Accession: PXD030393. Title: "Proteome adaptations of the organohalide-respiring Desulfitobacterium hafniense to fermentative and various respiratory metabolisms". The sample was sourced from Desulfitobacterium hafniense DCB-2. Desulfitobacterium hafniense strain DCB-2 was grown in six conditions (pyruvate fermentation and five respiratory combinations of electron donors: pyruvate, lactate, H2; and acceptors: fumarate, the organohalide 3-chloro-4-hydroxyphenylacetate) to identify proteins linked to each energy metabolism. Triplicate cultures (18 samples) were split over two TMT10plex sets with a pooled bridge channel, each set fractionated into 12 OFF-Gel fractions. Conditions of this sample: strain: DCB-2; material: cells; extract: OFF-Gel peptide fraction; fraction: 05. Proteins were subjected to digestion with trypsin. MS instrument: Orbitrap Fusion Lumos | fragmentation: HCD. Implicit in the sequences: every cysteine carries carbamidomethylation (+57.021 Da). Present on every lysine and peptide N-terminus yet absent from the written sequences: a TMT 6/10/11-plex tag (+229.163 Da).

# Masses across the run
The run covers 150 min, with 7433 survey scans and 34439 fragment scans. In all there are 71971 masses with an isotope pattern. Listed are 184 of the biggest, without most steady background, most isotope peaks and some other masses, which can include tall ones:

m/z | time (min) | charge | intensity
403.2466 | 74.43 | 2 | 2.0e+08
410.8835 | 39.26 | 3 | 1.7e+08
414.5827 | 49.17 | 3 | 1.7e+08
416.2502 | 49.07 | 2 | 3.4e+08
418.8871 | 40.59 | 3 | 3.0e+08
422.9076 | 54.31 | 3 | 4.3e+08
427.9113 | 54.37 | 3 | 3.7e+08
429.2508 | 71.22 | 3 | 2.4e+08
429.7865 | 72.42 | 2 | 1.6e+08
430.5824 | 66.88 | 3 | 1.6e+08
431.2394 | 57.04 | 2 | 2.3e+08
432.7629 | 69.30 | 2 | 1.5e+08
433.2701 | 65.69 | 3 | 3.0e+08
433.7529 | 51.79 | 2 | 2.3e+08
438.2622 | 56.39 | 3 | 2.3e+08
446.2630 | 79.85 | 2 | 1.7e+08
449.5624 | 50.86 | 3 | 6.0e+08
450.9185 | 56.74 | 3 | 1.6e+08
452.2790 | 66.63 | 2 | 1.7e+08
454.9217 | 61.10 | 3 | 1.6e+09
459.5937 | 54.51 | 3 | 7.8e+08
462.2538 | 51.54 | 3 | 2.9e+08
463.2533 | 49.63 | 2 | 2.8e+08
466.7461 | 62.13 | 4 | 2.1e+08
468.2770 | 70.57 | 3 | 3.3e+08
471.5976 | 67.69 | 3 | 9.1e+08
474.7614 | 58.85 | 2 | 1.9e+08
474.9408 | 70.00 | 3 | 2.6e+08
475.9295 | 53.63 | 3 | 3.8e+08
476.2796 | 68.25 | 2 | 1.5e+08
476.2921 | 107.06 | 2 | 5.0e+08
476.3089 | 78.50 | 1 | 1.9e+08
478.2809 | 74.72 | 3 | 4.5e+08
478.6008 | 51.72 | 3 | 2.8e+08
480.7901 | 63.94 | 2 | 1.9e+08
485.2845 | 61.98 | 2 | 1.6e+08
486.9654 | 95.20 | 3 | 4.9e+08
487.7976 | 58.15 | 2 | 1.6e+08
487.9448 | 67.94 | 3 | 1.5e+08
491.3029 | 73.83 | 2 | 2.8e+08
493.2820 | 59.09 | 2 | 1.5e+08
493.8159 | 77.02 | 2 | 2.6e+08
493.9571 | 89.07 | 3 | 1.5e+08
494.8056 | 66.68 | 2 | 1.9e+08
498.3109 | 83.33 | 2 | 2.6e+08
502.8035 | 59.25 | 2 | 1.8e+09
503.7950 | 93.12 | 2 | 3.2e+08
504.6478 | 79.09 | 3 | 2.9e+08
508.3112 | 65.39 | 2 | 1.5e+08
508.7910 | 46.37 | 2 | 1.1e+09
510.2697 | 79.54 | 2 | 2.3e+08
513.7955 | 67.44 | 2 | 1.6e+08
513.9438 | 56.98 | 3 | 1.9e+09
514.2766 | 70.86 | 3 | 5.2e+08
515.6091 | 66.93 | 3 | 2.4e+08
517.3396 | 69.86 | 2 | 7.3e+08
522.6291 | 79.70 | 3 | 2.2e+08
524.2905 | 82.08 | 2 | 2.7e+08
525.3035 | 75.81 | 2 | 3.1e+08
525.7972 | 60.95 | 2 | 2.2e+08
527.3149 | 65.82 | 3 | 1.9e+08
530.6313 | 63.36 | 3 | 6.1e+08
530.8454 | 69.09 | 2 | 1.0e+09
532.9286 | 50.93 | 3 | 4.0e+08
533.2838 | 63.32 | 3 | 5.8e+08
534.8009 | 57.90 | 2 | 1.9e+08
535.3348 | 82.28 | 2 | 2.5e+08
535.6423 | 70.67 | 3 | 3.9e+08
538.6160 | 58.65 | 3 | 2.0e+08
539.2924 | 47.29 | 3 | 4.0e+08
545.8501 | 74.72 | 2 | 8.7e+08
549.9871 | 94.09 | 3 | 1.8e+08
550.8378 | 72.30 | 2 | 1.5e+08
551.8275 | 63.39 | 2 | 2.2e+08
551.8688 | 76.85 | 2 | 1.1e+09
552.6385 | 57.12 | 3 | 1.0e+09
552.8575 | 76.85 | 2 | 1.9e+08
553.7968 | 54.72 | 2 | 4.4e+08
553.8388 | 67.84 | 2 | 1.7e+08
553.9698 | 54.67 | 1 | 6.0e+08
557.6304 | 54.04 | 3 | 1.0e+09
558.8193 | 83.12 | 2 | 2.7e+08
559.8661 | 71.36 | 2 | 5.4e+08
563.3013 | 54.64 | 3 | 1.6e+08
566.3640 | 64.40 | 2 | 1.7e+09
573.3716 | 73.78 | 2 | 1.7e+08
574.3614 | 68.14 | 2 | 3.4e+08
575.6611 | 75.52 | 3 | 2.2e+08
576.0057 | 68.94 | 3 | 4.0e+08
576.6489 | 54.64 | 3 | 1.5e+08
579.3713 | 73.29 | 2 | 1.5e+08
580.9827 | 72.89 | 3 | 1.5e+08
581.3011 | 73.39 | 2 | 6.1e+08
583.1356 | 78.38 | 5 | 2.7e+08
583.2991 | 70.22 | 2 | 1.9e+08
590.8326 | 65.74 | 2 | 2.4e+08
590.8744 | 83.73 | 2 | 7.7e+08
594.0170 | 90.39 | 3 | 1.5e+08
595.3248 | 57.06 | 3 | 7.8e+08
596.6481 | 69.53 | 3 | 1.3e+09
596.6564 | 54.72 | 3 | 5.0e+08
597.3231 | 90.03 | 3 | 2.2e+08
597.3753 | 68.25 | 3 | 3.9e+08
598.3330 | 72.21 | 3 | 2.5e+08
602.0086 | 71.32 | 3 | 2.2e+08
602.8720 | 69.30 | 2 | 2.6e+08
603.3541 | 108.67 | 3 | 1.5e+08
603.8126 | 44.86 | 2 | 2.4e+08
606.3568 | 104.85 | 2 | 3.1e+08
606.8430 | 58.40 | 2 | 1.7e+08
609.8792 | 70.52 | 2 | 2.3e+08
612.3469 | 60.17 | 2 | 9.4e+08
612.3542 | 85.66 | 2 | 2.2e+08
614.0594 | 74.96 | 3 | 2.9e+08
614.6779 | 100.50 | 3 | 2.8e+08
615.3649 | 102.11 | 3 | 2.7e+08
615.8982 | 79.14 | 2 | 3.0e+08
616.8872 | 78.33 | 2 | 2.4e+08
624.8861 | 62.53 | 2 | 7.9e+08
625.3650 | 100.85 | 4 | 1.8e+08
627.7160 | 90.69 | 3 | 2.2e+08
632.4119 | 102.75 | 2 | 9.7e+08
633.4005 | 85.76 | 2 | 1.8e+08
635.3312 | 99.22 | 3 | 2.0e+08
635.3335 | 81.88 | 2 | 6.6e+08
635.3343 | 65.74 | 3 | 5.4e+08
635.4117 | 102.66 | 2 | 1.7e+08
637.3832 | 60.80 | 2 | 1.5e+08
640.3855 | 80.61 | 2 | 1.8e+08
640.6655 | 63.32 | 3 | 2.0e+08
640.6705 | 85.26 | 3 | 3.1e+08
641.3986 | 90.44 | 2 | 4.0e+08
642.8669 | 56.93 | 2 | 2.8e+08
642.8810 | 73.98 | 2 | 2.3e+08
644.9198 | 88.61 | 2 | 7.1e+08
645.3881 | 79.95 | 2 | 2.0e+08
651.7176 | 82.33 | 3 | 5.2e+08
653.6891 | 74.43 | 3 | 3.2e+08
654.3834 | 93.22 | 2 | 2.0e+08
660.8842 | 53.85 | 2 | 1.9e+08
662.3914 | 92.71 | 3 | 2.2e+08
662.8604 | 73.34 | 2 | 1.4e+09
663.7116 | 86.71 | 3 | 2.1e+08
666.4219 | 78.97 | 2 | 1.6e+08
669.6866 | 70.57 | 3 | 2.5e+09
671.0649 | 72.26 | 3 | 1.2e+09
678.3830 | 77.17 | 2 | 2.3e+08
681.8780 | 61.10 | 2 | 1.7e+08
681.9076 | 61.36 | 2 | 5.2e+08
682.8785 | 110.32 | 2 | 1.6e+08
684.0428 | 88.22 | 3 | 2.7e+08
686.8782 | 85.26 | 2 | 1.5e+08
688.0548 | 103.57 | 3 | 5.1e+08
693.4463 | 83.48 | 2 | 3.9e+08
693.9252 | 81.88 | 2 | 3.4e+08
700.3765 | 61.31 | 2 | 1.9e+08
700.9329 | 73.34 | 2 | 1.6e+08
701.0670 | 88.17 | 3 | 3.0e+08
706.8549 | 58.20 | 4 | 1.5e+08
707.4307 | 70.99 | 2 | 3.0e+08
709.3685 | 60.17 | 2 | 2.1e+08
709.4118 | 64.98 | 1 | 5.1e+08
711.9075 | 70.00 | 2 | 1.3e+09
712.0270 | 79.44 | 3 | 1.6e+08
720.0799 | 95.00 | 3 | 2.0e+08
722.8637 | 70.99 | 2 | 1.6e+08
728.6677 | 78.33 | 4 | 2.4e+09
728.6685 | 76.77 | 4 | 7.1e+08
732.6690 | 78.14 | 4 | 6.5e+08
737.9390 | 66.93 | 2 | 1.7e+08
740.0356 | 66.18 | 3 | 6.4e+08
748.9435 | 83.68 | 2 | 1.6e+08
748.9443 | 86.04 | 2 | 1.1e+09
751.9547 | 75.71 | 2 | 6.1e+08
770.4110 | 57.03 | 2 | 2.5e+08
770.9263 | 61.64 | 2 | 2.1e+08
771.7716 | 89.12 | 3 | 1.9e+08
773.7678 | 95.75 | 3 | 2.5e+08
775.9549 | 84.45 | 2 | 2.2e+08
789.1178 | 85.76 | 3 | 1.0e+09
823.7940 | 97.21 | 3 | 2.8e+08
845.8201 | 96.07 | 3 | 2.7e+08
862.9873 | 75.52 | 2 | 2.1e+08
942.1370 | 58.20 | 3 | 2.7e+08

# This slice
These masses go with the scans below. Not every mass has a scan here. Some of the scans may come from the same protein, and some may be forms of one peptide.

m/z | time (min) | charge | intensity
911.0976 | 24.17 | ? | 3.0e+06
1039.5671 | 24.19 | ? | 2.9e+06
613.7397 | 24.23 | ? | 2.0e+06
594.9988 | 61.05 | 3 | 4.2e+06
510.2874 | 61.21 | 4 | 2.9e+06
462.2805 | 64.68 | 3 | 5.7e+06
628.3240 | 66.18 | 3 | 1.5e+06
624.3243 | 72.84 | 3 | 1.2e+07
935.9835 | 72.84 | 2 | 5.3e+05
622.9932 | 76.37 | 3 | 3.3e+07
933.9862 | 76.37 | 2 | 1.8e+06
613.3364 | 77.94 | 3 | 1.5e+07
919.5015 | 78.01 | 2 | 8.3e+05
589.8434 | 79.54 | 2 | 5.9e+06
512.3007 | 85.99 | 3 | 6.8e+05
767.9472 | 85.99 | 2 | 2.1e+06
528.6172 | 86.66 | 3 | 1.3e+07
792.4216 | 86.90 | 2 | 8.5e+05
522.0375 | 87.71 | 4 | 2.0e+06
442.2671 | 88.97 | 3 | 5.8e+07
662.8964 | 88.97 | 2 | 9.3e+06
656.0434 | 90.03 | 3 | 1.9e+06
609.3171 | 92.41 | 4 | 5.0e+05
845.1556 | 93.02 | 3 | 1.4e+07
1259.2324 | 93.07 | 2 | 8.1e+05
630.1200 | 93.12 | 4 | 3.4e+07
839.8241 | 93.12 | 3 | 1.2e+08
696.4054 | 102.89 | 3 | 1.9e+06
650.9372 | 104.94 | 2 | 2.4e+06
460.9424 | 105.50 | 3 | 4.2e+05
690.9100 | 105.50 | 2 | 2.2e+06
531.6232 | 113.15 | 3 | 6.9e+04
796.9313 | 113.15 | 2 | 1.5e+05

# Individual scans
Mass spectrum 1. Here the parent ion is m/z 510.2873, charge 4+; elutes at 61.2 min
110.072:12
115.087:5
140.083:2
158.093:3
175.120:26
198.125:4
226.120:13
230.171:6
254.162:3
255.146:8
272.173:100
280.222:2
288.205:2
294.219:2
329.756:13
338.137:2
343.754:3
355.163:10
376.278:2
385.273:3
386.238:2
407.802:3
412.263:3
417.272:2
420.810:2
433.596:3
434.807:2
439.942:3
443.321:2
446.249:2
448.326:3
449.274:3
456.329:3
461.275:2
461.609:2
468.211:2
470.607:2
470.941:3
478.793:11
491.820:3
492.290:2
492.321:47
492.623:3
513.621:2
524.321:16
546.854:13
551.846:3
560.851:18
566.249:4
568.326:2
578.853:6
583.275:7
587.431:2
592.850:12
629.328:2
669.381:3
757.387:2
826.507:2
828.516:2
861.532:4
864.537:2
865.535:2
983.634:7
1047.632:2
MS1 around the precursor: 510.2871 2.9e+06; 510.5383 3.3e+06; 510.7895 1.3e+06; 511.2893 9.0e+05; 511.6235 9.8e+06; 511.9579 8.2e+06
Fragment matches:
m/z 175.120: y1
m/z 272.173: y2
m/z 629.328: y5
m/z 757.387: y6
m/z 587.431: b1
m/z 294.219: b1^2
m/z 343.754: b2^2
m/z 417.272: b3^2
m/z 1047.632: b5
m/z 524.321: b5^2
m/z 592.850: b6^2
m/z 470.607: b8^3
m/z 513.621: b9^3
m/z 158.093: y1-17
m/z 254.162: y2-18
m/z 255.146: y2-17
m/z 983.634: b5-64
m/z 198.125: PQ-28 internal
m/z 226.120: PQ internal
m/z 355.163: PQE internal
m/z 583.275: PQEID internal
m/z 110.072: H immonium
m/z 230.171: whole tag
m/z 470.941: b8^3 isotope
Candidates, best first:
1. KVM(ox)VDHPQEIDPR - 99%

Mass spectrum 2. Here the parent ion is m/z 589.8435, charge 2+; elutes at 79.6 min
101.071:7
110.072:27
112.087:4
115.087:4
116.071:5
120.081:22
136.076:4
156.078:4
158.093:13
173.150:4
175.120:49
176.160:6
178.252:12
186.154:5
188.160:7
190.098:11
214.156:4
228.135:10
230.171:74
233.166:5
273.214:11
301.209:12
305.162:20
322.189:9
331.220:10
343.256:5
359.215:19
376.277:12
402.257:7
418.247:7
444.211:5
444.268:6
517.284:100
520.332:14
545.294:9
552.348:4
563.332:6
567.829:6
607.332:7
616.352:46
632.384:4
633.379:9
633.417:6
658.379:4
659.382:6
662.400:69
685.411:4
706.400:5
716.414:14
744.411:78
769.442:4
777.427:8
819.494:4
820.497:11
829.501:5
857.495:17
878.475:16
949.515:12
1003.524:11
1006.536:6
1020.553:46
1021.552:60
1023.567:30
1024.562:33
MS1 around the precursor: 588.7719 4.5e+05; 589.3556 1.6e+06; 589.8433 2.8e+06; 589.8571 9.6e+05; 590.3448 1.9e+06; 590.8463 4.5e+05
Fragment matches:
m/z 175.120: y1
m/z 322.189: y2
m/z 563.332: y4
m/z 662.400: y5
m/z 777.427: y6
m/z 878.475: y7
m/z 301.209: b1
m/z 402.257: b2
m/z 517.284: b3
m/z 616.352: b4
m/z 744.411: b5
m/z 857.495: b6
m/z 158.093: y1-17
m/z 305.162: y2-17
m/z 418.247: y3-17
m/z 273.214: a1
m/z 716.414: a5
m/z 829.501: a6
m/z 228.135: VQ internal
m/z 444.211: TDVQ internal
m/z 101.071: Q immonium
m/z 112.087: R-17 immonium
m/z 120.081: F immonium
m/z 230.171: whole tag
Candidates, best first:
1. ATDVQIFR - 99%

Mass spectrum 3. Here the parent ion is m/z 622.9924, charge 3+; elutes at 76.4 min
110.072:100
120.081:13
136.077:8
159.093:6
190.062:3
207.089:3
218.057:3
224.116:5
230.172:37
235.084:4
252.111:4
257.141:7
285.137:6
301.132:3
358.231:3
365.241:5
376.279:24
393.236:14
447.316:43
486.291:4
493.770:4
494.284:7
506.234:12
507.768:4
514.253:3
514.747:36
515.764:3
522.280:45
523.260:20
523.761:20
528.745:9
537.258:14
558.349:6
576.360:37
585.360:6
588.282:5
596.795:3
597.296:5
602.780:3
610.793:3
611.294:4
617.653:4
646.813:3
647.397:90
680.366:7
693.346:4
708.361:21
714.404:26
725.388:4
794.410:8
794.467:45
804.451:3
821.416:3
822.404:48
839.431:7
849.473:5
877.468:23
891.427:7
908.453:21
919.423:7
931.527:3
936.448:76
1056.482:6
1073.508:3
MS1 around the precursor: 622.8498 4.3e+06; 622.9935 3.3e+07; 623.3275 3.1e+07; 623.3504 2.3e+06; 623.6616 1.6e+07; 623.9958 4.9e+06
Fragment matches:
m/z 376.279: y1
m/z 447.316: y2
m/z 576.360: y3
m/z 647.397: y4
m/z 794.467: y5
m/z 931.527: y6
m/z 393.236: b1
m/z 522.280: b2
m/z 708.361: b3
m/z 822.404: b4
m/z 936.448: b5
m/z 1073.508: b6
m/z 537.258: b6^2
m/z 610.793: b7^2
m/z 558.349: y3-18
m/z 919.423: b5-17
m/z 1056.482: b6-17
m/z 528.745: b6-17^2
m/z 365.241: a1
m/z 494.284: a2
m/z 680.366: a3
m/z 794.410: a4
m/z 908.453: a5
m/z 224.116: NH-28 internal
m/z 252.111: NH internal
m/z 257.141: HF-28 internal
m/z 285.137: HF internal
m/z 301.132: WN internal
m/z 110.072: H immonium
m/z 120.081: F immonium
m/z 136.077: Y immonium
m/z 159.093: W immonium
m/z 230.172: whole tag
m/z 611.294: b7^2 isotope
Candidates, best first:
1. YEWNNHFAEAK - 99%

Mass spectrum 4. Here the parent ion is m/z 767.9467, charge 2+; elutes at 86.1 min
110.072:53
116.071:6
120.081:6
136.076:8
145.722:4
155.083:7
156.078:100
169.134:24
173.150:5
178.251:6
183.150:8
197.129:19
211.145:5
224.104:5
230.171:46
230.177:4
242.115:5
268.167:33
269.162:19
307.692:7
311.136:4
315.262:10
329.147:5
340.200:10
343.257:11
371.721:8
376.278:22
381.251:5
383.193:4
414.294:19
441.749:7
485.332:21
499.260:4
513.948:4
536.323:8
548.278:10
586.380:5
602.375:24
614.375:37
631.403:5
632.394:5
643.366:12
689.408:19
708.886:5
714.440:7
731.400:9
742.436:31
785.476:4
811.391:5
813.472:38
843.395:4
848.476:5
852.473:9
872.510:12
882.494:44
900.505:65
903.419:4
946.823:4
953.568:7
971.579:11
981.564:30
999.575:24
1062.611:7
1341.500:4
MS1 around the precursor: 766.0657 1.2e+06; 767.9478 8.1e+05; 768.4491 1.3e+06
Fragment matches:
m/z 156.078: y1
m/z 269.162: y2
m/z 340.200: y3
m/z 536.323: y5
m/z 343.257: b1
m/z 414.294: b2
m/z 485.332: b3
m/z 614.375: b4
m/z 742.436: b5
m/z 813.472: b6
m/z 900.505: b7
m/z 999.575: b8
m/z 882.494: b7-18
m/z 981.564: b8-18
m/z 315.262: a1
m/z 586.380: a4
m/z 714.440: a5
m/z 785.476: a6
m/z 872.510: a7
m/z 971.579: a8
m/z 169.134: VP-28 internal
m/z 197.129: VP internal
m/z 268.167: PVA internal
m/z 311.136: AEQ-18 internal
m/z 329.147: AEQ internal
m/z 381.251: PVAL internal
m/z 110.072: H immonium
m/z 230.171: whole tag
Candidates, best first:
1. LAAEQASVPVALH - 99%

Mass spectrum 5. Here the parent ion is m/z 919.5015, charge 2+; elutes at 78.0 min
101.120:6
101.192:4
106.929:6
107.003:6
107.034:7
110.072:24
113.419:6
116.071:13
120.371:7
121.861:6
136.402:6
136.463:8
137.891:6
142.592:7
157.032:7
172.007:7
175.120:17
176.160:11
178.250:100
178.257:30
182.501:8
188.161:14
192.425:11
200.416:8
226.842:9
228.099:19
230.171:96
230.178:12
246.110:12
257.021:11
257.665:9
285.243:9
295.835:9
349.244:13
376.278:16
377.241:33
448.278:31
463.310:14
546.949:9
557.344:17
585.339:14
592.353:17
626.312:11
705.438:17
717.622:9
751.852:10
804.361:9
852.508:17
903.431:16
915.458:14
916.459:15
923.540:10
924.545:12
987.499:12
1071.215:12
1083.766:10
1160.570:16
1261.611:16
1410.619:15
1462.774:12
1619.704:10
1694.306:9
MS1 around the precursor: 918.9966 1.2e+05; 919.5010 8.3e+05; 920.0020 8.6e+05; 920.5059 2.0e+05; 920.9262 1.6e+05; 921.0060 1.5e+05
Fragment matches:
m/z 376.278: y1
m/z 463.310: y2
m/z 592.353: y3
m/z 705.438: y4
m/z 852.508: y5
m/z 923.540: y6
m/z 377.241: b1
m/z 448.278: b2
m/z 585.339: b3
m/z 915.458: b6
m/z 349.244: a1
m/z 557.344: a3
m/z 110.072: H immonium
m/z 230.171: whole tag
m/z 916.459: b6 isotope
Candidates, best first:
1. FAHSNEAFLESK - 99%

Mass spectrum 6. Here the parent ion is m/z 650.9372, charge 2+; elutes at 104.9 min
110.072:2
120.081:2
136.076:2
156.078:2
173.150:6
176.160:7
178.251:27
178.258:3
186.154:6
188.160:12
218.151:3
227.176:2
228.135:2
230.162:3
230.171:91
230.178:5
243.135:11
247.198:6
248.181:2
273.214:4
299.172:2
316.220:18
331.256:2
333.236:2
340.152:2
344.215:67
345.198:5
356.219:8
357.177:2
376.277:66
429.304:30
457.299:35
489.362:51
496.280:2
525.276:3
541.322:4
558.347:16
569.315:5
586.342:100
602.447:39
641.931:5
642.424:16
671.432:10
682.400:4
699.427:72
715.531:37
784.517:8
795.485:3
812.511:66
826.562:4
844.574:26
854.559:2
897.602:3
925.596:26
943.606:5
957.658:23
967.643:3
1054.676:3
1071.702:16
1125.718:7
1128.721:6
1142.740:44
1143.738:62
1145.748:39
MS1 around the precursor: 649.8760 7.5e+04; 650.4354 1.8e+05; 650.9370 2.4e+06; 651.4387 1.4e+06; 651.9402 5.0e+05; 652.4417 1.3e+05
Fragment matches:
m/z 376.277: y1
m/z 489.362: y2
m/z 602.447: y3
m/z 715.531: y4
m/z 844.574: y5
m/z 957.658: y6
m/z 344.215: b1
m/z 457.299: b2
m/z 586.342: b3
m/z 699.427: b4
m/z 812.511: b5
m/z 925.596: b6
m/z 826.562: y5-18
m/z 569.315: b3-17
m/z 682.400: b4-17
m/z 795.485: b5-17
m/z 316.220: a1
m/z 429.304: a2
m/z 558.347: a3
m/z 671.432: a4
m/z 784.517: a5
m/z 897.602: a6
m/z 641.931: parent-18^2
m/z 642.424: parent-17^2
m/z 227.176: LL internal
m/z 243.135: LE internal
m/z 356.219: LEL internal
m/z 230.171: whole tag
Candidates, best first:
1. NLELLLK - 99%

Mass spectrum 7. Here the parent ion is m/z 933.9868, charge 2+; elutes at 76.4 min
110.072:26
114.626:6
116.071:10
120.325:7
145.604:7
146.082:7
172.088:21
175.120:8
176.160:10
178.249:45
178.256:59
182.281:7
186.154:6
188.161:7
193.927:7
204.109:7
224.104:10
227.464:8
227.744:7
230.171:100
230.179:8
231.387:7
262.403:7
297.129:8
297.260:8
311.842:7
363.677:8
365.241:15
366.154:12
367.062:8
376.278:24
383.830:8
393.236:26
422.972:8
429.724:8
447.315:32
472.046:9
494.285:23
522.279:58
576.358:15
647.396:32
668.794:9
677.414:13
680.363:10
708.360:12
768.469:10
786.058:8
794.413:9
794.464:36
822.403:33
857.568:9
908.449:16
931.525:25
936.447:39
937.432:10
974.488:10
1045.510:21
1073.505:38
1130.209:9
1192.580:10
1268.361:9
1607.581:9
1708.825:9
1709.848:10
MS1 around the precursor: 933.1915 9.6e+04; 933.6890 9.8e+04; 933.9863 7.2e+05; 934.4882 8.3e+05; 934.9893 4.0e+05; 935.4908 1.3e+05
The same neutral mass as scan 3, in a different charge state and at about the same time. Shared peaks include scan 3's b5, b6, y1, y2, y3, y4, y5 and y6.
Fragment matches:
m/z 376.278: y1
m/z 447.315: y2
m/z 576.358: y3
m/z 647.396: y4
m/z 794.464: y5
m/z 931.525: y6
m/z 393.236: b1
m/z 522.279: b2
m/z 708.360: b3
m/z 822.403: b4
m/z 936.447: b5
m/z 1073.505: b6
m/z 365.241: a1
m/z 494.285: a2
m/z 680.363: a3
m/z 794.413: a4
m/z 908.449: a5
m/z 1045.510: a6
m/z 366.154: NNH internal
m/z 110.072: H immonium
m/z 230.171: whole tag
Candidates, best first:
1. YEWNNHFAEAK - 99%

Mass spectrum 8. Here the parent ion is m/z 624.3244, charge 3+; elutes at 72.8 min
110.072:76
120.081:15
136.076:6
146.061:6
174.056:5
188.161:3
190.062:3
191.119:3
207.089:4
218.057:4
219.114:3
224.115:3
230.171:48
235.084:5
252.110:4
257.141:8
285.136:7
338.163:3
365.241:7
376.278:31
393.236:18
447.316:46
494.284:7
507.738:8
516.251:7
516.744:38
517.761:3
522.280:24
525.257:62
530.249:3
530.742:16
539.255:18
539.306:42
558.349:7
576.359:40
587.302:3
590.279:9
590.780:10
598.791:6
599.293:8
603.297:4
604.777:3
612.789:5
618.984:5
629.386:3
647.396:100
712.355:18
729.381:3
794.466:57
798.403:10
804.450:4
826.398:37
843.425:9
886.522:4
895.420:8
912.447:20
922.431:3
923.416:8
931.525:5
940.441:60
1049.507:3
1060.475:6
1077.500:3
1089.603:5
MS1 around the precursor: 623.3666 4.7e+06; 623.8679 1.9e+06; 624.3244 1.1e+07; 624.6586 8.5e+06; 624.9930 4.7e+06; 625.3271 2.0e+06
Relative to scan 7, the neutral mass is about 3.99 Da heavier. Shared peaks include scan 7's b1, b2, y1, y2, y3, y4, y5 and y6. Moved by the same mass: scan 7's b3 to 712.355, b4 to 826.398, b5 to 940.441, b6 to 1077.500.
Fragment matches:
m/z 376.278: y1
m/z 447.316: y2
m/z 576.359: y3
m/z 647.396: y4
m/z 794.466: y5
m/z 931.525: y6
m/z 393.236: b1
m/z 522.280: b2
m/z 712.355: b3
m/z 826.398: b4
m/z 940.441: b5
m/z 1077.500: b6
m/z 539.255: b6^2
m/z 612.789: b7^2
m/z 558.349: y3-18
m/z 629.386: y4-18
m/z 922.431: b5-18
m/z 923.416: b5-17
m/z 1060.475: b6-17
m/z 530.249: b6-18^2
m/z 530.742: b6-17^2
m/z 365.241: a1
m/z 494.284: a2
m/z 798.403: a4
m/z 912.447: a5
m/z 1049.507: a6
m/z 191.119: FA-28 internal
m/z 219.114: FA internal
m/z 224.115: NH-28 internal
m/z 252.110: NH internal
m/z 257.141: HF-28 internal
m/z 285.136: HF internal
m/z 110.072: H immonium
m/z 120.081: F immonium
m/z 136.076: Y immonium
m/z 230.171: whole tag
Candidates, best first:
1. YEW(kyn)NNHFAEAK - 90%

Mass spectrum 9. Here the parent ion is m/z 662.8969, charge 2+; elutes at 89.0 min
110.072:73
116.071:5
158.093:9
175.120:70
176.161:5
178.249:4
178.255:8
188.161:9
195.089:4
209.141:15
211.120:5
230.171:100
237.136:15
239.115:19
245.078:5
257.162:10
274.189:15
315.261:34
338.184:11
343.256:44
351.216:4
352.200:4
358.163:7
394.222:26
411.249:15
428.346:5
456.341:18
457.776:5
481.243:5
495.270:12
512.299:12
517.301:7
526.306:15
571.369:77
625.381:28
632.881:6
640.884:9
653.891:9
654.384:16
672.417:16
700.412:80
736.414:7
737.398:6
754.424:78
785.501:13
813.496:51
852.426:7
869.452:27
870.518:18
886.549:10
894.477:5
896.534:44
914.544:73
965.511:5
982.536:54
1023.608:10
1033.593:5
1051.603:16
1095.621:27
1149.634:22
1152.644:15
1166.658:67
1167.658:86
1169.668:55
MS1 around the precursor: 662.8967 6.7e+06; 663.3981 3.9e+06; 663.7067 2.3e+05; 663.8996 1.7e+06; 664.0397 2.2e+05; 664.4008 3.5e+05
Fragment matches:
m/z 175.120: y1
m/z 274.189: y2
m/z 411.249: y3
m/z 512.299: y4
m/z 625.381: y5
m/z 754.424: y6
m/z 869.452: y7
m/z 982.536: y8
m/z 343.256: b1
m/z 456.341: b2
m/z 571.369: b3
m/z 700.412: b4
m/z 813.496: b5
m/z 914.544: b6
m/z 1051.603: b7
m/z 526.306: b7^2
m/z 158.093: y1-17
m/z 257.162: y2-17
m/z 394.222: y3-17
m/z 495.270: y4-17
m/z 736.414: y6-18
m/z 737.398: y6-17
m/z 852.426: y7-17
m/z 965.511: y8-17
m/z 896.534: b6-18
m/z 1033.593: b7-18
m/z 517.301: b7-18^2
m/z 315.261: a1
m/z 428.346: a2
m/z 672.417: a4
m/z 785.501: a5
m/z 886.549: a6
m/z 1023.608: a7
m/z 653.891: parent-18^2
m/z 654.384: parent-17^2
m/z 209.141: HV-28 internal
m/z 211.120: TH-28 internal
m/z 237.136: HV internal
m/z 239.115: TH internal
m/z 245.078: DE internal
m/z 338.184: THV internal
m/z 352.200: ITH internal
m/z 358.163: LDE internal
m/z 481.243: EITH internal
m/z 110.072: H immonium
m/z 230.171: whole tag
Candidates, best first:
1. LLDEITHVR - 99%

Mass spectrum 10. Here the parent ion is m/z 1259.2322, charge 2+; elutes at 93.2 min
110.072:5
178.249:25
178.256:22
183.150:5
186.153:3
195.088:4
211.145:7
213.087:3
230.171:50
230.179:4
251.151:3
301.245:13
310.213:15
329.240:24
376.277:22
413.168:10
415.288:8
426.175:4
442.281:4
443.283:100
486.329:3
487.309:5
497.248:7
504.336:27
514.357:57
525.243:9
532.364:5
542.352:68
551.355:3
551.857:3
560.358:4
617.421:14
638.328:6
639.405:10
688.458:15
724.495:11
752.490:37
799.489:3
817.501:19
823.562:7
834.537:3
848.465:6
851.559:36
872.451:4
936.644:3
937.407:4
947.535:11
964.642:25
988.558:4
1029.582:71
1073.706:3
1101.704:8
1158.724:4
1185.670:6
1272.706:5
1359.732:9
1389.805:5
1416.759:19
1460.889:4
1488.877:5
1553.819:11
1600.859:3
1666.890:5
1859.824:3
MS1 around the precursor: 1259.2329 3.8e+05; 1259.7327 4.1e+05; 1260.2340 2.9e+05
Fragment matches:
m/z 376.277: y1
m/z 504.336: y2
m/z 617.421: y3
m/z 688.458: y4
m/z 817.501: y5
m/z 1029.582: y7
m/z 1185.670: y9
m/z 1272.706: y10
m/z 1359.732: y11
m/z 1416.759: y12
m/z 1553.819: y13
m/z 1666.890: y14
m/z 988.558: y17^2
m/z 329.240: b1
m/z 443.283: b2
m/z 542.352: b3
m/z 639.405: b4
m/z 752.490: b5
m/z 851.559: b6
m/z 964.642: b7
m/z 1101.704: b8
m/z 1158.724: b9
m/z 1389.805: b12
m/z 1488.877: b13
m/z 486.329: y2-18
m/z 487.309: y2-17
m/z 799.489: y5-18
m/z 834.537: b6-17
m/z 301.245: a1
m/z 415.288: a2
m/z 514.357: a3
m/z 724.495: a5
m/z 823.562: a6
m/z 936.644: a7
m/z 1073.706: a8
m/z 1460.889: a13
m/z 183.150: PI-28 internal
m/z 195.088: HG internal
m/z 211.145: PI internal
m/z 213.087: PD internal
m/z 251.151: LH internal
m/z 310.213: VPI internal
m/z 413.168: PDEA internal
m/z 560.358: PIVLH internal
m/z 110.072: H immonium
m/z 230.171: whole tag
Candidates, best first:
1. VNVPIVLHGSSGVPDEAIQK - 99%

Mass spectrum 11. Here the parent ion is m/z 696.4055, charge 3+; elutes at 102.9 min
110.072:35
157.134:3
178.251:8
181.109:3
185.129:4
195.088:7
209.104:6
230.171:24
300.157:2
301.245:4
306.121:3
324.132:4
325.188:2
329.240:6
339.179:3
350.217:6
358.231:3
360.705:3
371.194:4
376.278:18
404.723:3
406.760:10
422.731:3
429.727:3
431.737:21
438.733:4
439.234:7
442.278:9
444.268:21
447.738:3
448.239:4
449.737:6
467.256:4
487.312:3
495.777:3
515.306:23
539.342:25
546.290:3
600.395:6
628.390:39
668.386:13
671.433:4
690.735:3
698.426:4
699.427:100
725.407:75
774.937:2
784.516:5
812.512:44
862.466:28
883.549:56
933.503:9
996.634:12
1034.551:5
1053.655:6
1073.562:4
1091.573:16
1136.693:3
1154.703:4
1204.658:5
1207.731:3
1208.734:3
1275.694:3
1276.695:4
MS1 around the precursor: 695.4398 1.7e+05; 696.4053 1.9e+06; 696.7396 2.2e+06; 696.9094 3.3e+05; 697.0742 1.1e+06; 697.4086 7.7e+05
Fragment matches:
m/z 376.278: y1
m/z 539.342: y2
m/z 668.386: y3
m/z 725.407: y4
m/z 862.466: y5
m/z 431.737: y5^2
m/z 933.503: y6
m/z 467.256: y6^2
m/z 1034.551: y7
m/z 1091.573: y8
m/z 546.290: y8^2
m/z 1204.658: y9
m/z 1275.694: y10
m/z 329.240: b1
m/z 444.268: b2
m/z 515.306: b3
m/z 628.390: b4
m/z 699.427: b5
m/z 812.512: b6
m/z 883.549: b7
m/z 996.634: b8
m/z 1053.655: b9
m/z 1154.703: b10
m/z 774.937: b14^2
m/z 1073.562: y8-18
m/z 1136.693: b10-18
m/z 1207.731: b11-18
m/z 301.245: a1
m/z 487.312: a3
m/z 600.395: a4
m/z 671.433: a5
m/z 784.516: a6
m/z 690.735: parent-17^3
m/z 157.134: AL-28 internal
m/z 181.109: AH-28 internal
m/z 185.129: AL internal
m/z 195.088: HG internal
m/z 209.104: AH internal
m/z 300.157: DAL internal
m/z 324.132: HGQ(deam) internal
m/z 371.194: DALA internal
m/z 110.072: H immonium
m/z 230.171: whole tag
m/z 1208.734: b11-18 isotope
m/z 1276.695: y10 isotope
Candidates, best first:
1. VDALAIAIGTAHGQ(deam)YK - 99%

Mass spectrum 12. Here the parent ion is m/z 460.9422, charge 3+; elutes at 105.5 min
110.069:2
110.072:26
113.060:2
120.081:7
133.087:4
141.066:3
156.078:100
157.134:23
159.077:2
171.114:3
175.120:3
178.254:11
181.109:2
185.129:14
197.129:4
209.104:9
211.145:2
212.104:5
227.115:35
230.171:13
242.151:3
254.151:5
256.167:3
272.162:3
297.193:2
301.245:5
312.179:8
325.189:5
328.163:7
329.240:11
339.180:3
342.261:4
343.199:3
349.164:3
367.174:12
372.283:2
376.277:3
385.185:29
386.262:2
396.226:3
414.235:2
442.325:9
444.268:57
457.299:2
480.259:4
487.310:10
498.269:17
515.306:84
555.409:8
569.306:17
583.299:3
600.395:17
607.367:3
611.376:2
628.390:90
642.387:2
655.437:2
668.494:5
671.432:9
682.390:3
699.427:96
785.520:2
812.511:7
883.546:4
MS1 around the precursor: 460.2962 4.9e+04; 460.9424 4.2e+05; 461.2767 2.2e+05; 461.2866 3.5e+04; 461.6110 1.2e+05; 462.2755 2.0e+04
Against scan 11, the neutral mass is about 706.39 Da lighter. Shared peaks include that scan's b1, b2, b3, b4, b5, b6 and b7. Moved by the same mass: that scan's y5 to 156.078 (y1 here), y6 to 227.115 (y2 here), y7 to 328.163 (y3 here), y8 to 385.185 (y4 here), y9 to 498.269 (y5 here).
Fragment matches:
m/z 156.078: y1
m/z 227.115: y2
m/z 328.163: y3
m/z 385.185: y4
m/z 498.269: y5
m/z 569.306: y6
m/z 682.390: y7
m/z 329.240: b1
m/z 444.268: b2
m/z 515.306: b3
m/z 628.390: b4
m/z 699.427: b5
m/z 812.511: b6
m/z 883.546: b7
m/z 209.104: y2-18
m/z 367.174: y4-18
m/z 480.259: y5-18
m/z 301.245: a1
m/z 487.310: a3
m/z 600.395: a4
m/z 671.432: a5
m/z 141.066: GT-18 internal
m/z 157.134: AL-28 internal
m/z 159.077: GT internal
m/z 171.114: IG internal
m/z 185.129: AL internal
m/z 242.151: AIG internal
m/z 254.151: IGT-18 internal
m/z 256.167: ALA internal
m/z 272.162: IGT internal
m/z 343.199: AIGT internal
m/z 110.072: H immonium
m/z 230.171: whole tag
Candidates, best first:
1. VDALAIAIGTAH - 99%

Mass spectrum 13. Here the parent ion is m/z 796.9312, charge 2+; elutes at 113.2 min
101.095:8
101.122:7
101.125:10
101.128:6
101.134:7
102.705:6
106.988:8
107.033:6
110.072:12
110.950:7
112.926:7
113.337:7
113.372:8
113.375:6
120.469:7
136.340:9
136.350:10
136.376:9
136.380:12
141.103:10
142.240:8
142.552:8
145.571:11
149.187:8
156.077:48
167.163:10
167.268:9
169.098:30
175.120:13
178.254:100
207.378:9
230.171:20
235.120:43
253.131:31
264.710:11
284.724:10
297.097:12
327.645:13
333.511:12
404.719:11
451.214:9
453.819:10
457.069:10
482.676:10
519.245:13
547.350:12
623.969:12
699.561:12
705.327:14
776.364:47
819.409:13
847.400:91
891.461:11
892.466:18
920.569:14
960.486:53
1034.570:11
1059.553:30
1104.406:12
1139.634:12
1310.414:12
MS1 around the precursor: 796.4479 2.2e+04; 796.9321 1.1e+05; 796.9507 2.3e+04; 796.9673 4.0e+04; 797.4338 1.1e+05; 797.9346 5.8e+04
Fragment matches:
m/z 156.077: y1
m/z 253.131: y2
m/z 519.245: b2
m/z 705.327: b3
m/z 776.364: b4
m/z 847.400: b5
m/z 960.486: b6
m/z 1059.553: b7
m/z 235.120: y2-18
m/z 819.409: a5
m/z 110.072: H immonium
m/z 230.171: whole tag
Candidates, best first:
1. ECWAALVPALPH - 99%

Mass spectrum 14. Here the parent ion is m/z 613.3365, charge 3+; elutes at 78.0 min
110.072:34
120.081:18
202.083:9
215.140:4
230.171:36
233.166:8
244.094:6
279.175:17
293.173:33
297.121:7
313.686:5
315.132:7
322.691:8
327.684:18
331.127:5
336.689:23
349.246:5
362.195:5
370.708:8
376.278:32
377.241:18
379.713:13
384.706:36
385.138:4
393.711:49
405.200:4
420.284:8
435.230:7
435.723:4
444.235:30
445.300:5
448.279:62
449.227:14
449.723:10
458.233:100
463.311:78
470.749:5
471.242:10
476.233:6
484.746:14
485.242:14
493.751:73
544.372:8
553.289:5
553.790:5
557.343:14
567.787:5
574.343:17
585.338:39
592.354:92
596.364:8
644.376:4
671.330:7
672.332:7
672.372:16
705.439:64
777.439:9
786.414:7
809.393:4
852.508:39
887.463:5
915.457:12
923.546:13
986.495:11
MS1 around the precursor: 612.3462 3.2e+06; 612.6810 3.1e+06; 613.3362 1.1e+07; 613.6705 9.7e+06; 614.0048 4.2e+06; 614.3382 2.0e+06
The same neutral mass as scan 5, in a different charge state and at about the same time. The peaks in common include scan 5's b3, b6, y1, y2, y3, y4, y5 and y6.
Fragment matches:
m/z 376.278: y1
m/z 463.311: y2
m/z 592.354: y3
m/z 705.439: y4
m/z 852.508: y5
m/z 923.546: y6
m/z 377.241: b1
m/z 448.279: b2
m/z 585.338: b3
m/z 293.173: b3^2
m/z 672.372: b4
m/z 336.689: b4^2
m/z 786.414: b5
m/z 393.711: b5^2
m/z 915.457: b6
m/z 458.233: b6^2
m/z 986.495: b7
m/z 493.751: b7^2
m/z 445.300: y2-18
m/z 574.343: y3-18
m/z 327.684: b4-18^2
m/z 384.706: b5-18^2
m/z 449.227: b6-18^2
m/z 449.723: b6-17^2
m/z 484.746: b7-18^2
m/z 485.242: b7-17^2
m/z 349.246: a1
m/z 420.284: a2
m/z 557.343: a3
m/z 644.376: a4
m/z 887.463: a6
m/z 202.083: SN internal
m/z 244.094: NE internal
m/z 297.121: NEA-18 internal
m/z 315.132: NEA internal
m/z 331.127: SNE internal
m/z 110.072: H immonium
m/z 120.081: F immonium
m/z 230.171: whole tag
Candidates, best first:
1. FAHSNEAFLESK - 99%

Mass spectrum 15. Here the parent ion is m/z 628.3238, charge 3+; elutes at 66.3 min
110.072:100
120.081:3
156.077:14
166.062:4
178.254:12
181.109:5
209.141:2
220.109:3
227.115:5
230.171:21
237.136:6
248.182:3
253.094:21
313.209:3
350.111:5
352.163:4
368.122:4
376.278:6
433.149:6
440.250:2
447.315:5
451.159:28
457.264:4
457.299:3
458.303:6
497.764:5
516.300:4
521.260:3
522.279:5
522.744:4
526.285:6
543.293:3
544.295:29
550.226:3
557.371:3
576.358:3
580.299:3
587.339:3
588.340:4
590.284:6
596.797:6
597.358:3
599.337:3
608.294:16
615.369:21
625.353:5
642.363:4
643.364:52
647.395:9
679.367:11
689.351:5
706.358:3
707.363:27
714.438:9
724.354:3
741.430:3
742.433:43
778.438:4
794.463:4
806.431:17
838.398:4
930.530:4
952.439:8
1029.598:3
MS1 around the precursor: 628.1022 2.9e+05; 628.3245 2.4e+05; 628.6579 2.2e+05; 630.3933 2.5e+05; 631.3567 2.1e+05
Relative to scan 7, the neutral mass is about 15.99 Da heavier. Recurring here: that scan's b2, y1, y2, y3, y4 and y5. Moved by the same mass: that scan's b3 to 724.354, b4 to 838.398, b5 to 952.439.
Fragment matches:
m/z 376.278: y1
m/z 447.315: y2
m/z 576.358: y3
m/z 647.395: y4
m/z 794.463: y5
m/z 522.279: b2
m/z 724.354: b3
m/z 838.398: b4
m/z 952.439: b5
m/z 457.264: y6-18^2
m/z 110.072: H immonium
m/z 120.081: F immonium
m/z 230.171: whole tag
Candidates, best first:
1. YEW(ox)NNHFAEAK - 75%

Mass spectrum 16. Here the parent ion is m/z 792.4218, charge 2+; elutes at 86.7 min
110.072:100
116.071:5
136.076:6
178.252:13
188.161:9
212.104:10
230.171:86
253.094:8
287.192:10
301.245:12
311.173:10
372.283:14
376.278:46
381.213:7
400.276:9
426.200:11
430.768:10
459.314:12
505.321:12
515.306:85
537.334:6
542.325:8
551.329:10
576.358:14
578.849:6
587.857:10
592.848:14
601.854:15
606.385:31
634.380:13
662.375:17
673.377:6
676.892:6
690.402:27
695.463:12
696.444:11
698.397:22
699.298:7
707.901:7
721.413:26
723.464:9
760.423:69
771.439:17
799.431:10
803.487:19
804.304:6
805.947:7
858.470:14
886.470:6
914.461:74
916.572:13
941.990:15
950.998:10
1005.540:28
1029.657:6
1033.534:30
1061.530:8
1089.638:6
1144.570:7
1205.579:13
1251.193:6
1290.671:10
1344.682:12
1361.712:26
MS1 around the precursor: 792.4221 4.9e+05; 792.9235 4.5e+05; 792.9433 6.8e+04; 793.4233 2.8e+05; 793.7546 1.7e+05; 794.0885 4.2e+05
Fragment matches:
m/z 376.278: y1
m/z 287.192: b1
m/z 400.276: b2
m/z 515.306: b3
m/z 662.375: b4
m/z 799.431: b5
m/z 914.461: b6
m/z 1061.530: b7
m/z 459.314: y2-64
m/z 606.385: y3-64
m/z 721.413: y4-64
m/z 858.470: y5-64
m/z 1005.540: y6-64
m/z 1144.570: b8-64
m/z 372.283: a2
m/z 634.380: a4
m/z 771.439: a5
m/z 886.470: a6
m/z 1033.534: a7
m/z 760.423: parent-64^2
m/z 110.072: H immonium
m/z 230.171: whole tag
Candidates, best first:
1. GLDFHDFM(ox)K - 99%

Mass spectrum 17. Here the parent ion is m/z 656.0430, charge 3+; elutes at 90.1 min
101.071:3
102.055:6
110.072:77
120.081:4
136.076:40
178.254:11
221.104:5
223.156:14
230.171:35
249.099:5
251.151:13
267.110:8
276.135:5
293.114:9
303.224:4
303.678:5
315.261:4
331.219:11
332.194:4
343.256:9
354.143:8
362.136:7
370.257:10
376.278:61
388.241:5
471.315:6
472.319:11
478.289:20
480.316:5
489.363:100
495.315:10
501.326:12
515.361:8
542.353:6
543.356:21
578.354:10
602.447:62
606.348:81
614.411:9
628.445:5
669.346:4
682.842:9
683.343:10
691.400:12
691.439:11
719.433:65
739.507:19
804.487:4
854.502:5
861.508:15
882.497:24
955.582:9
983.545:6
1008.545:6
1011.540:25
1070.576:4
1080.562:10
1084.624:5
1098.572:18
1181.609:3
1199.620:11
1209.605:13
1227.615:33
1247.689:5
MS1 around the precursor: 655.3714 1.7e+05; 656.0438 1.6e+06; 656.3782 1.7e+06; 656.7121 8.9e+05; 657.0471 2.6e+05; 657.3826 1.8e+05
Fragment matches:
m/z 376.278: y1
m/z 489.363: y2
m/z 602.447: y3
m/z 739.507: y4
m/z 370.257: y4^2
m/z 955.582: y6
m/z 1084.624: y7
m/z 1247.689: y8
m/z 331.219: b1
m/z 478.289: b2
m/z 606.348: b3
m/z 719.433: b4
m/z 882.497: b5
m/z 1011.540: b6
m/z 1098.572: b7
m/z 1227.615: b8
m/z 682.842: b9^2
m/z 1080.562: b7-18
m/z 1209.605: b8-18
m/z 303.224: a1
m/z 578.354: a3
m/z 691.439: a4
m/z 854.502: a5
m/z 983.545: a6
m/z 1070.576: a7
m/z 1199.620: a8
m/z 223.156: HL-28 internal
m/z 249.099: EH-18 internal
m/z 251.151: HL internal
m/z 267.110: EH internal
m/z 276.135: FQ internal
m/z 293.114: YE internal
m/z 354.143: SEH internal
m/z 101.071: Q immonium
m/z 102.055: E immonium
m/z 110.072: H immonium
m/z 120.081: F immonium
m/z 136.076: Y immonium
m/z 230.171: whole tag
m/z 683.343: b9^2 isotope
Candidates, best first:
1. TFQIYESEHLIK - 99%

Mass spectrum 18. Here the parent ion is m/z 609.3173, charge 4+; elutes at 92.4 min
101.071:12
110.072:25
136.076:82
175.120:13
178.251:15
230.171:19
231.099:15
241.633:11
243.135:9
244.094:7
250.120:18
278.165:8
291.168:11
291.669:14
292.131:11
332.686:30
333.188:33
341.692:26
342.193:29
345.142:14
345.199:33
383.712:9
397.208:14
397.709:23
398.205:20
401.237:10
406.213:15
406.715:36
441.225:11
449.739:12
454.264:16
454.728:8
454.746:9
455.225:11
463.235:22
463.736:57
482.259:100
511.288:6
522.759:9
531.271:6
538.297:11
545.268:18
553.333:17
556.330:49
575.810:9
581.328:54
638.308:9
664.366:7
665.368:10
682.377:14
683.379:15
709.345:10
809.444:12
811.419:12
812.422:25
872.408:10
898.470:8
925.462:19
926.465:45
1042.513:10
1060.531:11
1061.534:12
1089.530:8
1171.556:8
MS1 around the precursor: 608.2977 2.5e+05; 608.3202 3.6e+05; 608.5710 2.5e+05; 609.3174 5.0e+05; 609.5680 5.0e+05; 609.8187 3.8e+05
Fragment matches:
m/z 175.120: y1
m/z 638.308: y4
m/z 709.345: y5
m/z 872.408: y6
m/z 1042.513: y8
m/z 1171.556: y9
m/z 401.237: b2
m/z 538.297: b3
m/z 398.205: b5^2
m/z 454.746: b6^2
m/z 511.288: b7^2
m/z 575.810: b8^2
m/z 811.419: y13-18^2
m/z 101.071: Q immonium
m/z 110.072: H immonium
m/z 136.076: Y immonium
m/z 230.171: whole tag
Candidates, best first:
1. GNHQELLEIEGIYAHYYR - 99%

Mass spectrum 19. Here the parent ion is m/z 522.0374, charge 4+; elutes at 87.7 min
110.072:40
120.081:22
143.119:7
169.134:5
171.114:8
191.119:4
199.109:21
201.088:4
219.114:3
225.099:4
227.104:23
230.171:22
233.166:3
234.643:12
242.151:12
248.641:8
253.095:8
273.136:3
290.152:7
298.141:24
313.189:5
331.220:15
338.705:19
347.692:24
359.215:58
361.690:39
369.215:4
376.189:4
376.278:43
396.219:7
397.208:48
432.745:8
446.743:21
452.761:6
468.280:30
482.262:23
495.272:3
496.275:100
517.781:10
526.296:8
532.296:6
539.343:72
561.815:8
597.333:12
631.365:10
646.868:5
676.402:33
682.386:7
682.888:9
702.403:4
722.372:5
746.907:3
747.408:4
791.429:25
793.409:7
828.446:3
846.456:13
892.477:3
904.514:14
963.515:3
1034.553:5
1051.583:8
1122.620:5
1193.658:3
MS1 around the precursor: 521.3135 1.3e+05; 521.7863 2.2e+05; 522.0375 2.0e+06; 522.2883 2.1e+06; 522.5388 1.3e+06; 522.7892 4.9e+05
Fragment matches:
m/z 376.278: y1
m/z 539.343: y2
m/z 676.402: y3
m/z 338.705: y3^2
m/z 791.429: y4
m/z 396.219: y4^2
m/z 904.514: y5
m/z 452.761: y5^2
m/z 1051.583: y6
m/z 526.296: y6^2
m/z 1122.620: y7
m/z 561.815: y7^2
m/z 1193.658: y8
m/z 597.333: y8^2
m/z 646.868: y9^2
m/z 682.386: y10^2
m/z 746.907: y11^2
m/z 359.215: b1
m/z 496.275: b2
m/z 248.641: b2^2
m/z 722.372: b4
m/z 361.690: b4^2
m/z 793.409: b5
m/z 397.208: b5^2
m/z 892.477: b6
m/z 446.743: b6^2
m/z 963.515: b7
m/z 482.262: b7^2
m/z 1034.553: b8
m/z 517.781: b8^2
m/z 331.220: a1
m/z 468.280: a2
m/z 143.119: AV-28 internal
m/z 171.114: AV internal
m/z 191.119: AF-28 internal
m/z 199.109: PE-28 internal
m/z 201.088: EA internal
m/z 219.114: AF internal
m/z 225.099: DH-28 internal
m/z 227.104: PE internal
m/z 242.151: AVA internal
m/z 253.095: DH internal
m/z 290.152: AAF internal
m/z 298.141: PEA internal
m/z 313.189: AVAA internal
m/z 376.189: FLD internal
m/z 110.072: H immonium
m/z 120.081: F immonium
m/z 230.171: whole tag
m/z 682.888: y10^2 isotope
m/z 747.408: y11^2 isotope
Candidates, best first:
1. EHPEAVAAFLDHYK - 99%

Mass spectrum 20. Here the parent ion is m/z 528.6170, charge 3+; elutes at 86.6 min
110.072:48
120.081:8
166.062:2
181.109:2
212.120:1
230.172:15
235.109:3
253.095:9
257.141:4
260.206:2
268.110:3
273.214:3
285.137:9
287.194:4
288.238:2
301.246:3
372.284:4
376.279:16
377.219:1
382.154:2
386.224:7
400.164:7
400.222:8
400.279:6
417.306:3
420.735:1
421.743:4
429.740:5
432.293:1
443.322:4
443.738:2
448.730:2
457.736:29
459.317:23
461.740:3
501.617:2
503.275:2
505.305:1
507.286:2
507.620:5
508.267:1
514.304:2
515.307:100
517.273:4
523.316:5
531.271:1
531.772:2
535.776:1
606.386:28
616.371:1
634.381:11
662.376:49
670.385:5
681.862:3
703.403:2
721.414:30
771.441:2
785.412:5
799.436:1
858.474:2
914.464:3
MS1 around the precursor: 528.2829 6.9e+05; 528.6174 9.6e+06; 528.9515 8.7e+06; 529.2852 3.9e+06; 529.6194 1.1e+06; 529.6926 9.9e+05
Same neutral mass as scan 16, at another charge and at about the same time. Shared peaks include that scan's b1, b2, b3, b4, b5, b6 and y1.
Fragment matches:
m/z 376.279: y1
m/z 523.316: y2
m/z 670.385: y3
m/z 785.412: y4
m/z 461.740: y5^2
m/z 287.194: b1
m/z 400.279: b2
m/z 515.307: b3
m/z 662.376: b4
m/z 799.436: b5
m/z 400.222: b5^2
m/z 914.464: b6
m/z 457.736: b6^2
m/z 531.271: b7^2
m/z 459.317: y2-64
m/z 505.305: y2-18
m/z 606.386: y3-64
m/z 721.414: y4-64
m/z 858.474: y5-64
m/z 429.740: y5-64^2
m/z 448.730: b6-18^2
m/z 372.284: a2
m/z 634.381: a4
m/z 771.441: a5
m/z 507.286: parent-64^3
m/z 253.095: HD internal
m/z 257.141: FH-28 internal
m/z 285.137: FH internal
m/z 400.164: DFH internal
m/z 110.072: H immonium
m/z 120.081: F immonium
m/z 230.172: whole tag
m/z 531.772: b7^2 isotope
Candidates, best first:
1. GLDFHDFM(ox)K - 99%

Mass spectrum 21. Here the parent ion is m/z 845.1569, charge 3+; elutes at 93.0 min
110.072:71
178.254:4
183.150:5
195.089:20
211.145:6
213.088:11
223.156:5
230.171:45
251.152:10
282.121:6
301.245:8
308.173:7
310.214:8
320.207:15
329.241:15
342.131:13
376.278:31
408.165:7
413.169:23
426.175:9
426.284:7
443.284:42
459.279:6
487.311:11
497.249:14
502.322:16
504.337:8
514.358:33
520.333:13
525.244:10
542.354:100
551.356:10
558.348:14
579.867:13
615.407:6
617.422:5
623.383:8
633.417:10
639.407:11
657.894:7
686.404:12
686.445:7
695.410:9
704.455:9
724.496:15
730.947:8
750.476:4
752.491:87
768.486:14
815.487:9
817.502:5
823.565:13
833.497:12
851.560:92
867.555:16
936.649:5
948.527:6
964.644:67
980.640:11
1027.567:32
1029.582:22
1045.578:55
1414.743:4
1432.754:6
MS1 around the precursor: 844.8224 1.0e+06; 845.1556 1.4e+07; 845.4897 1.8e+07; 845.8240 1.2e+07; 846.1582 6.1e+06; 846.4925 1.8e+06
Fragment matches: nothing assigned
Candidates, best first: unknown

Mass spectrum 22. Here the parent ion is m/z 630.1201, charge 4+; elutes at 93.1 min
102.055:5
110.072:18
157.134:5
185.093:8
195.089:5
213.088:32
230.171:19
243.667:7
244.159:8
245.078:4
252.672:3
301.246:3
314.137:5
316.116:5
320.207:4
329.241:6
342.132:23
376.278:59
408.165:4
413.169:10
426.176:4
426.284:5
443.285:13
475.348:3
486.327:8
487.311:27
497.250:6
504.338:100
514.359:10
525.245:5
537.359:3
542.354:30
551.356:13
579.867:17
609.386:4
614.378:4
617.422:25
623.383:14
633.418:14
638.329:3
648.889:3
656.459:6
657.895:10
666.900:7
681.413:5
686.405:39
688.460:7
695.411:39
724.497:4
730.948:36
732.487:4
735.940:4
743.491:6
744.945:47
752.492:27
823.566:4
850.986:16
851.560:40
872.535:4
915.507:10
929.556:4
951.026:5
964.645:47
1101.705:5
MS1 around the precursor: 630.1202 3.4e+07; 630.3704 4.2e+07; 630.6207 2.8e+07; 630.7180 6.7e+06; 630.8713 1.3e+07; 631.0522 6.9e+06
Same neutral mass as scan 10, at another charge and at about the same time. Shared peaks include scan 10's b5, b6, b7, b8, y1, y2, y3 and y4.
Fragment matches:
m/z 376.278: y1
m/z 504.338: y2
m/z 252.672: y2^2
m/z 617.422: y3
m/z 688.460: y4
m/z 329.241: b1
m/z 443.285: b2
m/z 542.354: b3
m/z 752.492: b5
m/z 851.560: b6
m/z 964.645: b7
m/z 1101.705: b8
m/z 551.356: b8^2
m/z 579.867: b9^2
m/z 623.383: b10^2
m/z 666.900: b11^2
m/z 695.411: b12^2
m/z 744.945: b13^2
m/z 850.986: b15^2
m/z 915.507: b16^2
m/z 951.026: b17^2
m/z 486.327: y2-18
m/z 487.311: y2-17
m/z 244.159: y2-17^2
m/z 614.378: b10-18^2
m/z 657.895: b11-18^2
m/z 686.405: b12-18^2
m/z 735.940: b13-18^2
m/z 301.246: a1
m/z 514.359: a3
m/z 724.497: a5
m/z 823.566: a6
m/z 185.093: PD-28 internal
m/z 195.089: HG internal
m/z 213.088: PD internal
m/z 245.078: DE internal
m/z 316.116: DEA internal
m/z 342.132: PDE internal
m/z 413.169: PDEA internal
m/z 102.055: E immonium
m/z 110.072: H immonium
m/z 230.171: whole tag
Candidates, best first:
1. VNVPIVLHGSSGVPDEAIQK - 99%

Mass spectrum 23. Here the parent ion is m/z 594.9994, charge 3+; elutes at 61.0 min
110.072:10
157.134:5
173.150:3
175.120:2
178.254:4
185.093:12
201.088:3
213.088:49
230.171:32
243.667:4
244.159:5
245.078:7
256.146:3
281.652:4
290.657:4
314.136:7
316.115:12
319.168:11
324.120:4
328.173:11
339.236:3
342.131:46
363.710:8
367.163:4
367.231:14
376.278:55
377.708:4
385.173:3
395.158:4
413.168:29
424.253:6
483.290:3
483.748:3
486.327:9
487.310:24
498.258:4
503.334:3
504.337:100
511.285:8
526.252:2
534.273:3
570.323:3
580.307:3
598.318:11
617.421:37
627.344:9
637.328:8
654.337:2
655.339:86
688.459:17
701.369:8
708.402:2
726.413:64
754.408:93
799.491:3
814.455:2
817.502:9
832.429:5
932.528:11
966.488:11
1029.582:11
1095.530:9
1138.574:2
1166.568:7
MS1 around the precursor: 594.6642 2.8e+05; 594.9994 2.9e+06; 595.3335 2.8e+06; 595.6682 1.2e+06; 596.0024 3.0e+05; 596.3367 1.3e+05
Against scan 10, the neutral mass is about 734.47 Da lighter. The peaks in common include that scan's y1, y2, y3, y4, y5 and y7. Moved by the same mass: that scan's b8 to 367.231 (b1 here), b9 to 424.253 (b2 here), b12 to 655.339 (b5 here), b13 to 754.408 (b6 here).
Fragment matches:
m/z 376.278: y1
m/z 504.337: y2
m/z 617.421: y3
m/z 688.459: y4
m/z 817.502: y5
m/z 932.528: y6
m/z 1029.582: y7
m/z 367.231: b1
m/z 424.253: b2
m/z 511.285: b3
m/z 256.146: b3^2
m/z 598.318: b4
m/z 655.339: b5
m/z 328.173: b5^2
m/z 754.408: b6
m/z 377.708: b6^2
m/z 966.488: b8
m/z 483.748: b8^2
m/z 1095.530: b9
m/z 1166.568: b10
m/z 486.327: y2-18
m/z 487.310: y2-17
m/z 244.159: y2-17^2
m/z 799.491: y5-18
m/z 580.307: b4-18
m/z 290.657: b4-18^2
m/z 637.328: b5-18
m/z 319.168: b5-18^2
m/z 339.236: a1
m/z 483.290: a3
m/z 570.323: a4
m/z 627.344: a5
m/z 726.413: a6
m/z 1138.574: a10
m/z 185.093: PD-28 internal
m/z 201.088: EA internal
m/z 213.088: PD internal
m/z 245.078: DE internal
m/z 316.115: DEA internal
m/z 324.120: PDE-18 internal
m/z 342.131: PDE internal
m/z 413.168: PDEA internal
m/z 526.252: PDEAI internal
m/z 110.072: H immonium
m/z 230.171: whole tag
Candidates, best first:
1. HGSSGVPDEAIQK - 99%

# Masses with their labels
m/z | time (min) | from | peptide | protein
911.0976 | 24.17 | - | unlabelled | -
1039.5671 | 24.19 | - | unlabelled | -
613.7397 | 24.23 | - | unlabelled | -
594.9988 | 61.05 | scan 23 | HGSSGVPDEAIQK | Fructose-1,6-bisphosphate aldolase, class II (B8FZ82)
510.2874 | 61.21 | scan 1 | KVM(ox)VDHPQEIDPR | Fructose-1,6-bisphosphate aldolase, class II (B8FZ82)
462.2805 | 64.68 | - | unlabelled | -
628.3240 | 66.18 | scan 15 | YEW(ox)NNHFAEAK (uncertain) | Glycosyl transferase family 2 (B8FTV3), if the peptide is right
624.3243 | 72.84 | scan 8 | YEW(kyn)NNHFAEAK | Glycosyl transferase family 2 (B8FTV3)
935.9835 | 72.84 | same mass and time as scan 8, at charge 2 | YEW(kyn)NNHFAEAK | Glycosyl transferase family 2 (B8FTV3)
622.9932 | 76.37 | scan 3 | YEWNNHFAEAK | Glycosyl transferase family 2 (B8FTV3)
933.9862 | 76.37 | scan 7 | YEWNNHFAEAK | Glycosyl transferase family 2 (B8FTV3)
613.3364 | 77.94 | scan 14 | FAHSNEAFLESK | ABC transporter related (B8FUE1)
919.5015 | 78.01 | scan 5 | FAHSNEAFLESK | ABC transporter related (B8FUE1)
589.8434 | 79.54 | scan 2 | ATDVQIFR | Transcriptional regulator, AbrB family (B8FY29)
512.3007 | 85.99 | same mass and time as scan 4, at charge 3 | LAAEQASVPVALH | Fructose-1,6-bisphosphate aldolase, class II (B8FZ82)
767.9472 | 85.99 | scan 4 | LAAEQASVPVALH | Fructose-1,6-bisphosphate aldolase, class II (B8FZ82)
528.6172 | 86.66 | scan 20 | GLDFHDFM(ox)K | murD
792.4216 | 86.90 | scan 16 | GLDFHDFM(ox)K | murD
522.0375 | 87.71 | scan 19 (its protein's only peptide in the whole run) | EHPEAVAAFLDHYK | Uncharacterized protein (B8FVC9) (rests on one peptide)
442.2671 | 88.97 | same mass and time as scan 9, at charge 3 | LLDEITHVR | Glycosyl transferase family 2 (B8FTV3)
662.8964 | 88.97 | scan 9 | LLDEITHVR | Glycosyl transferase family 2 (B8FTV3)
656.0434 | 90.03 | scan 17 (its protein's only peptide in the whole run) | TFQIYESEHLIK | VanW family protein (B8FQ05) (rests on one peptide)
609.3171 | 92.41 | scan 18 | GNHQELLEIEGIYAHYYR | ABC transporter related (B8FUE1)
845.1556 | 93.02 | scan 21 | unlabelled | -
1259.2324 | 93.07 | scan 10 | VNVPIVLHGSSGVPDEAIQK | Fructose-1,6-bisphosphate aldolase, class II (B8FZ82)
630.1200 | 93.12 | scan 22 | VNVPIVLHGSSGVPDEAIQK | Fructose-1,6-bisphosphate aldolase, class II (B8FZ82)
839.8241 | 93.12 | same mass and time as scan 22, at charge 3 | VNVPIVLHGSSGVPDEAIQK | Fructose-1,6-bisphosphate aldolase, class II (B8FZ82)
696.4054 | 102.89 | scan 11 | VDALAIAIGTAHGQ(deam)YK | Fructose-1,6-bisphosphate aldolase, class II (B8FZ82)
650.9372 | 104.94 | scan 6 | NLELLLK | Glycosyl transferase family 2 (B8FTV3)
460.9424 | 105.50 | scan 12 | VDALAIAIGTAH | Fructose-1,6-bisphosphate aldolase, class II (B8FZ82)
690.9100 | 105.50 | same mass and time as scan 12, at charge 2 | VDALAIAIGTAH | Fructose-1,6-bisphosphate aldolase, class II (B8FZ82)
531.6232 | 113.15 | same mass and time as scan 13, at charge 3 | ECWAALVPALPH | Molybdenum cofactor synthesis domain protein (B8FNT4)
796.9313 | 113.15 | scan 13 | ECWAALVPALPH | Molybdenum cofactor synthesis domain protein (B8FNT4)

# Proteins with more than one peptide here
- Scans 1, 4, 10, 11, 12, 22 and 23: 6 peptides of Fructose-1,6-bisphosphate aldolase, class II (Dhaf_4839, B8FZ82). These scans cover residues 68-80, 169-184, 201-220 and 245-257 of its 284 residues.
- Scans 3, 6, 7, 8 and 9: 3 peptides of Glycosyl transferase family 2 (Dhaf_4188, B8FTV3). These scans cover residues 55-65, 122-130 and 186-192 of its 644 residues. Scan 15 may belong here too.
- Scans 5, 14 and 18: 2 peptides of ABC transporter related (Dhaf_2528, B8FUE1). These scans cover residues 224-235 and 555-572 of its 580 residues.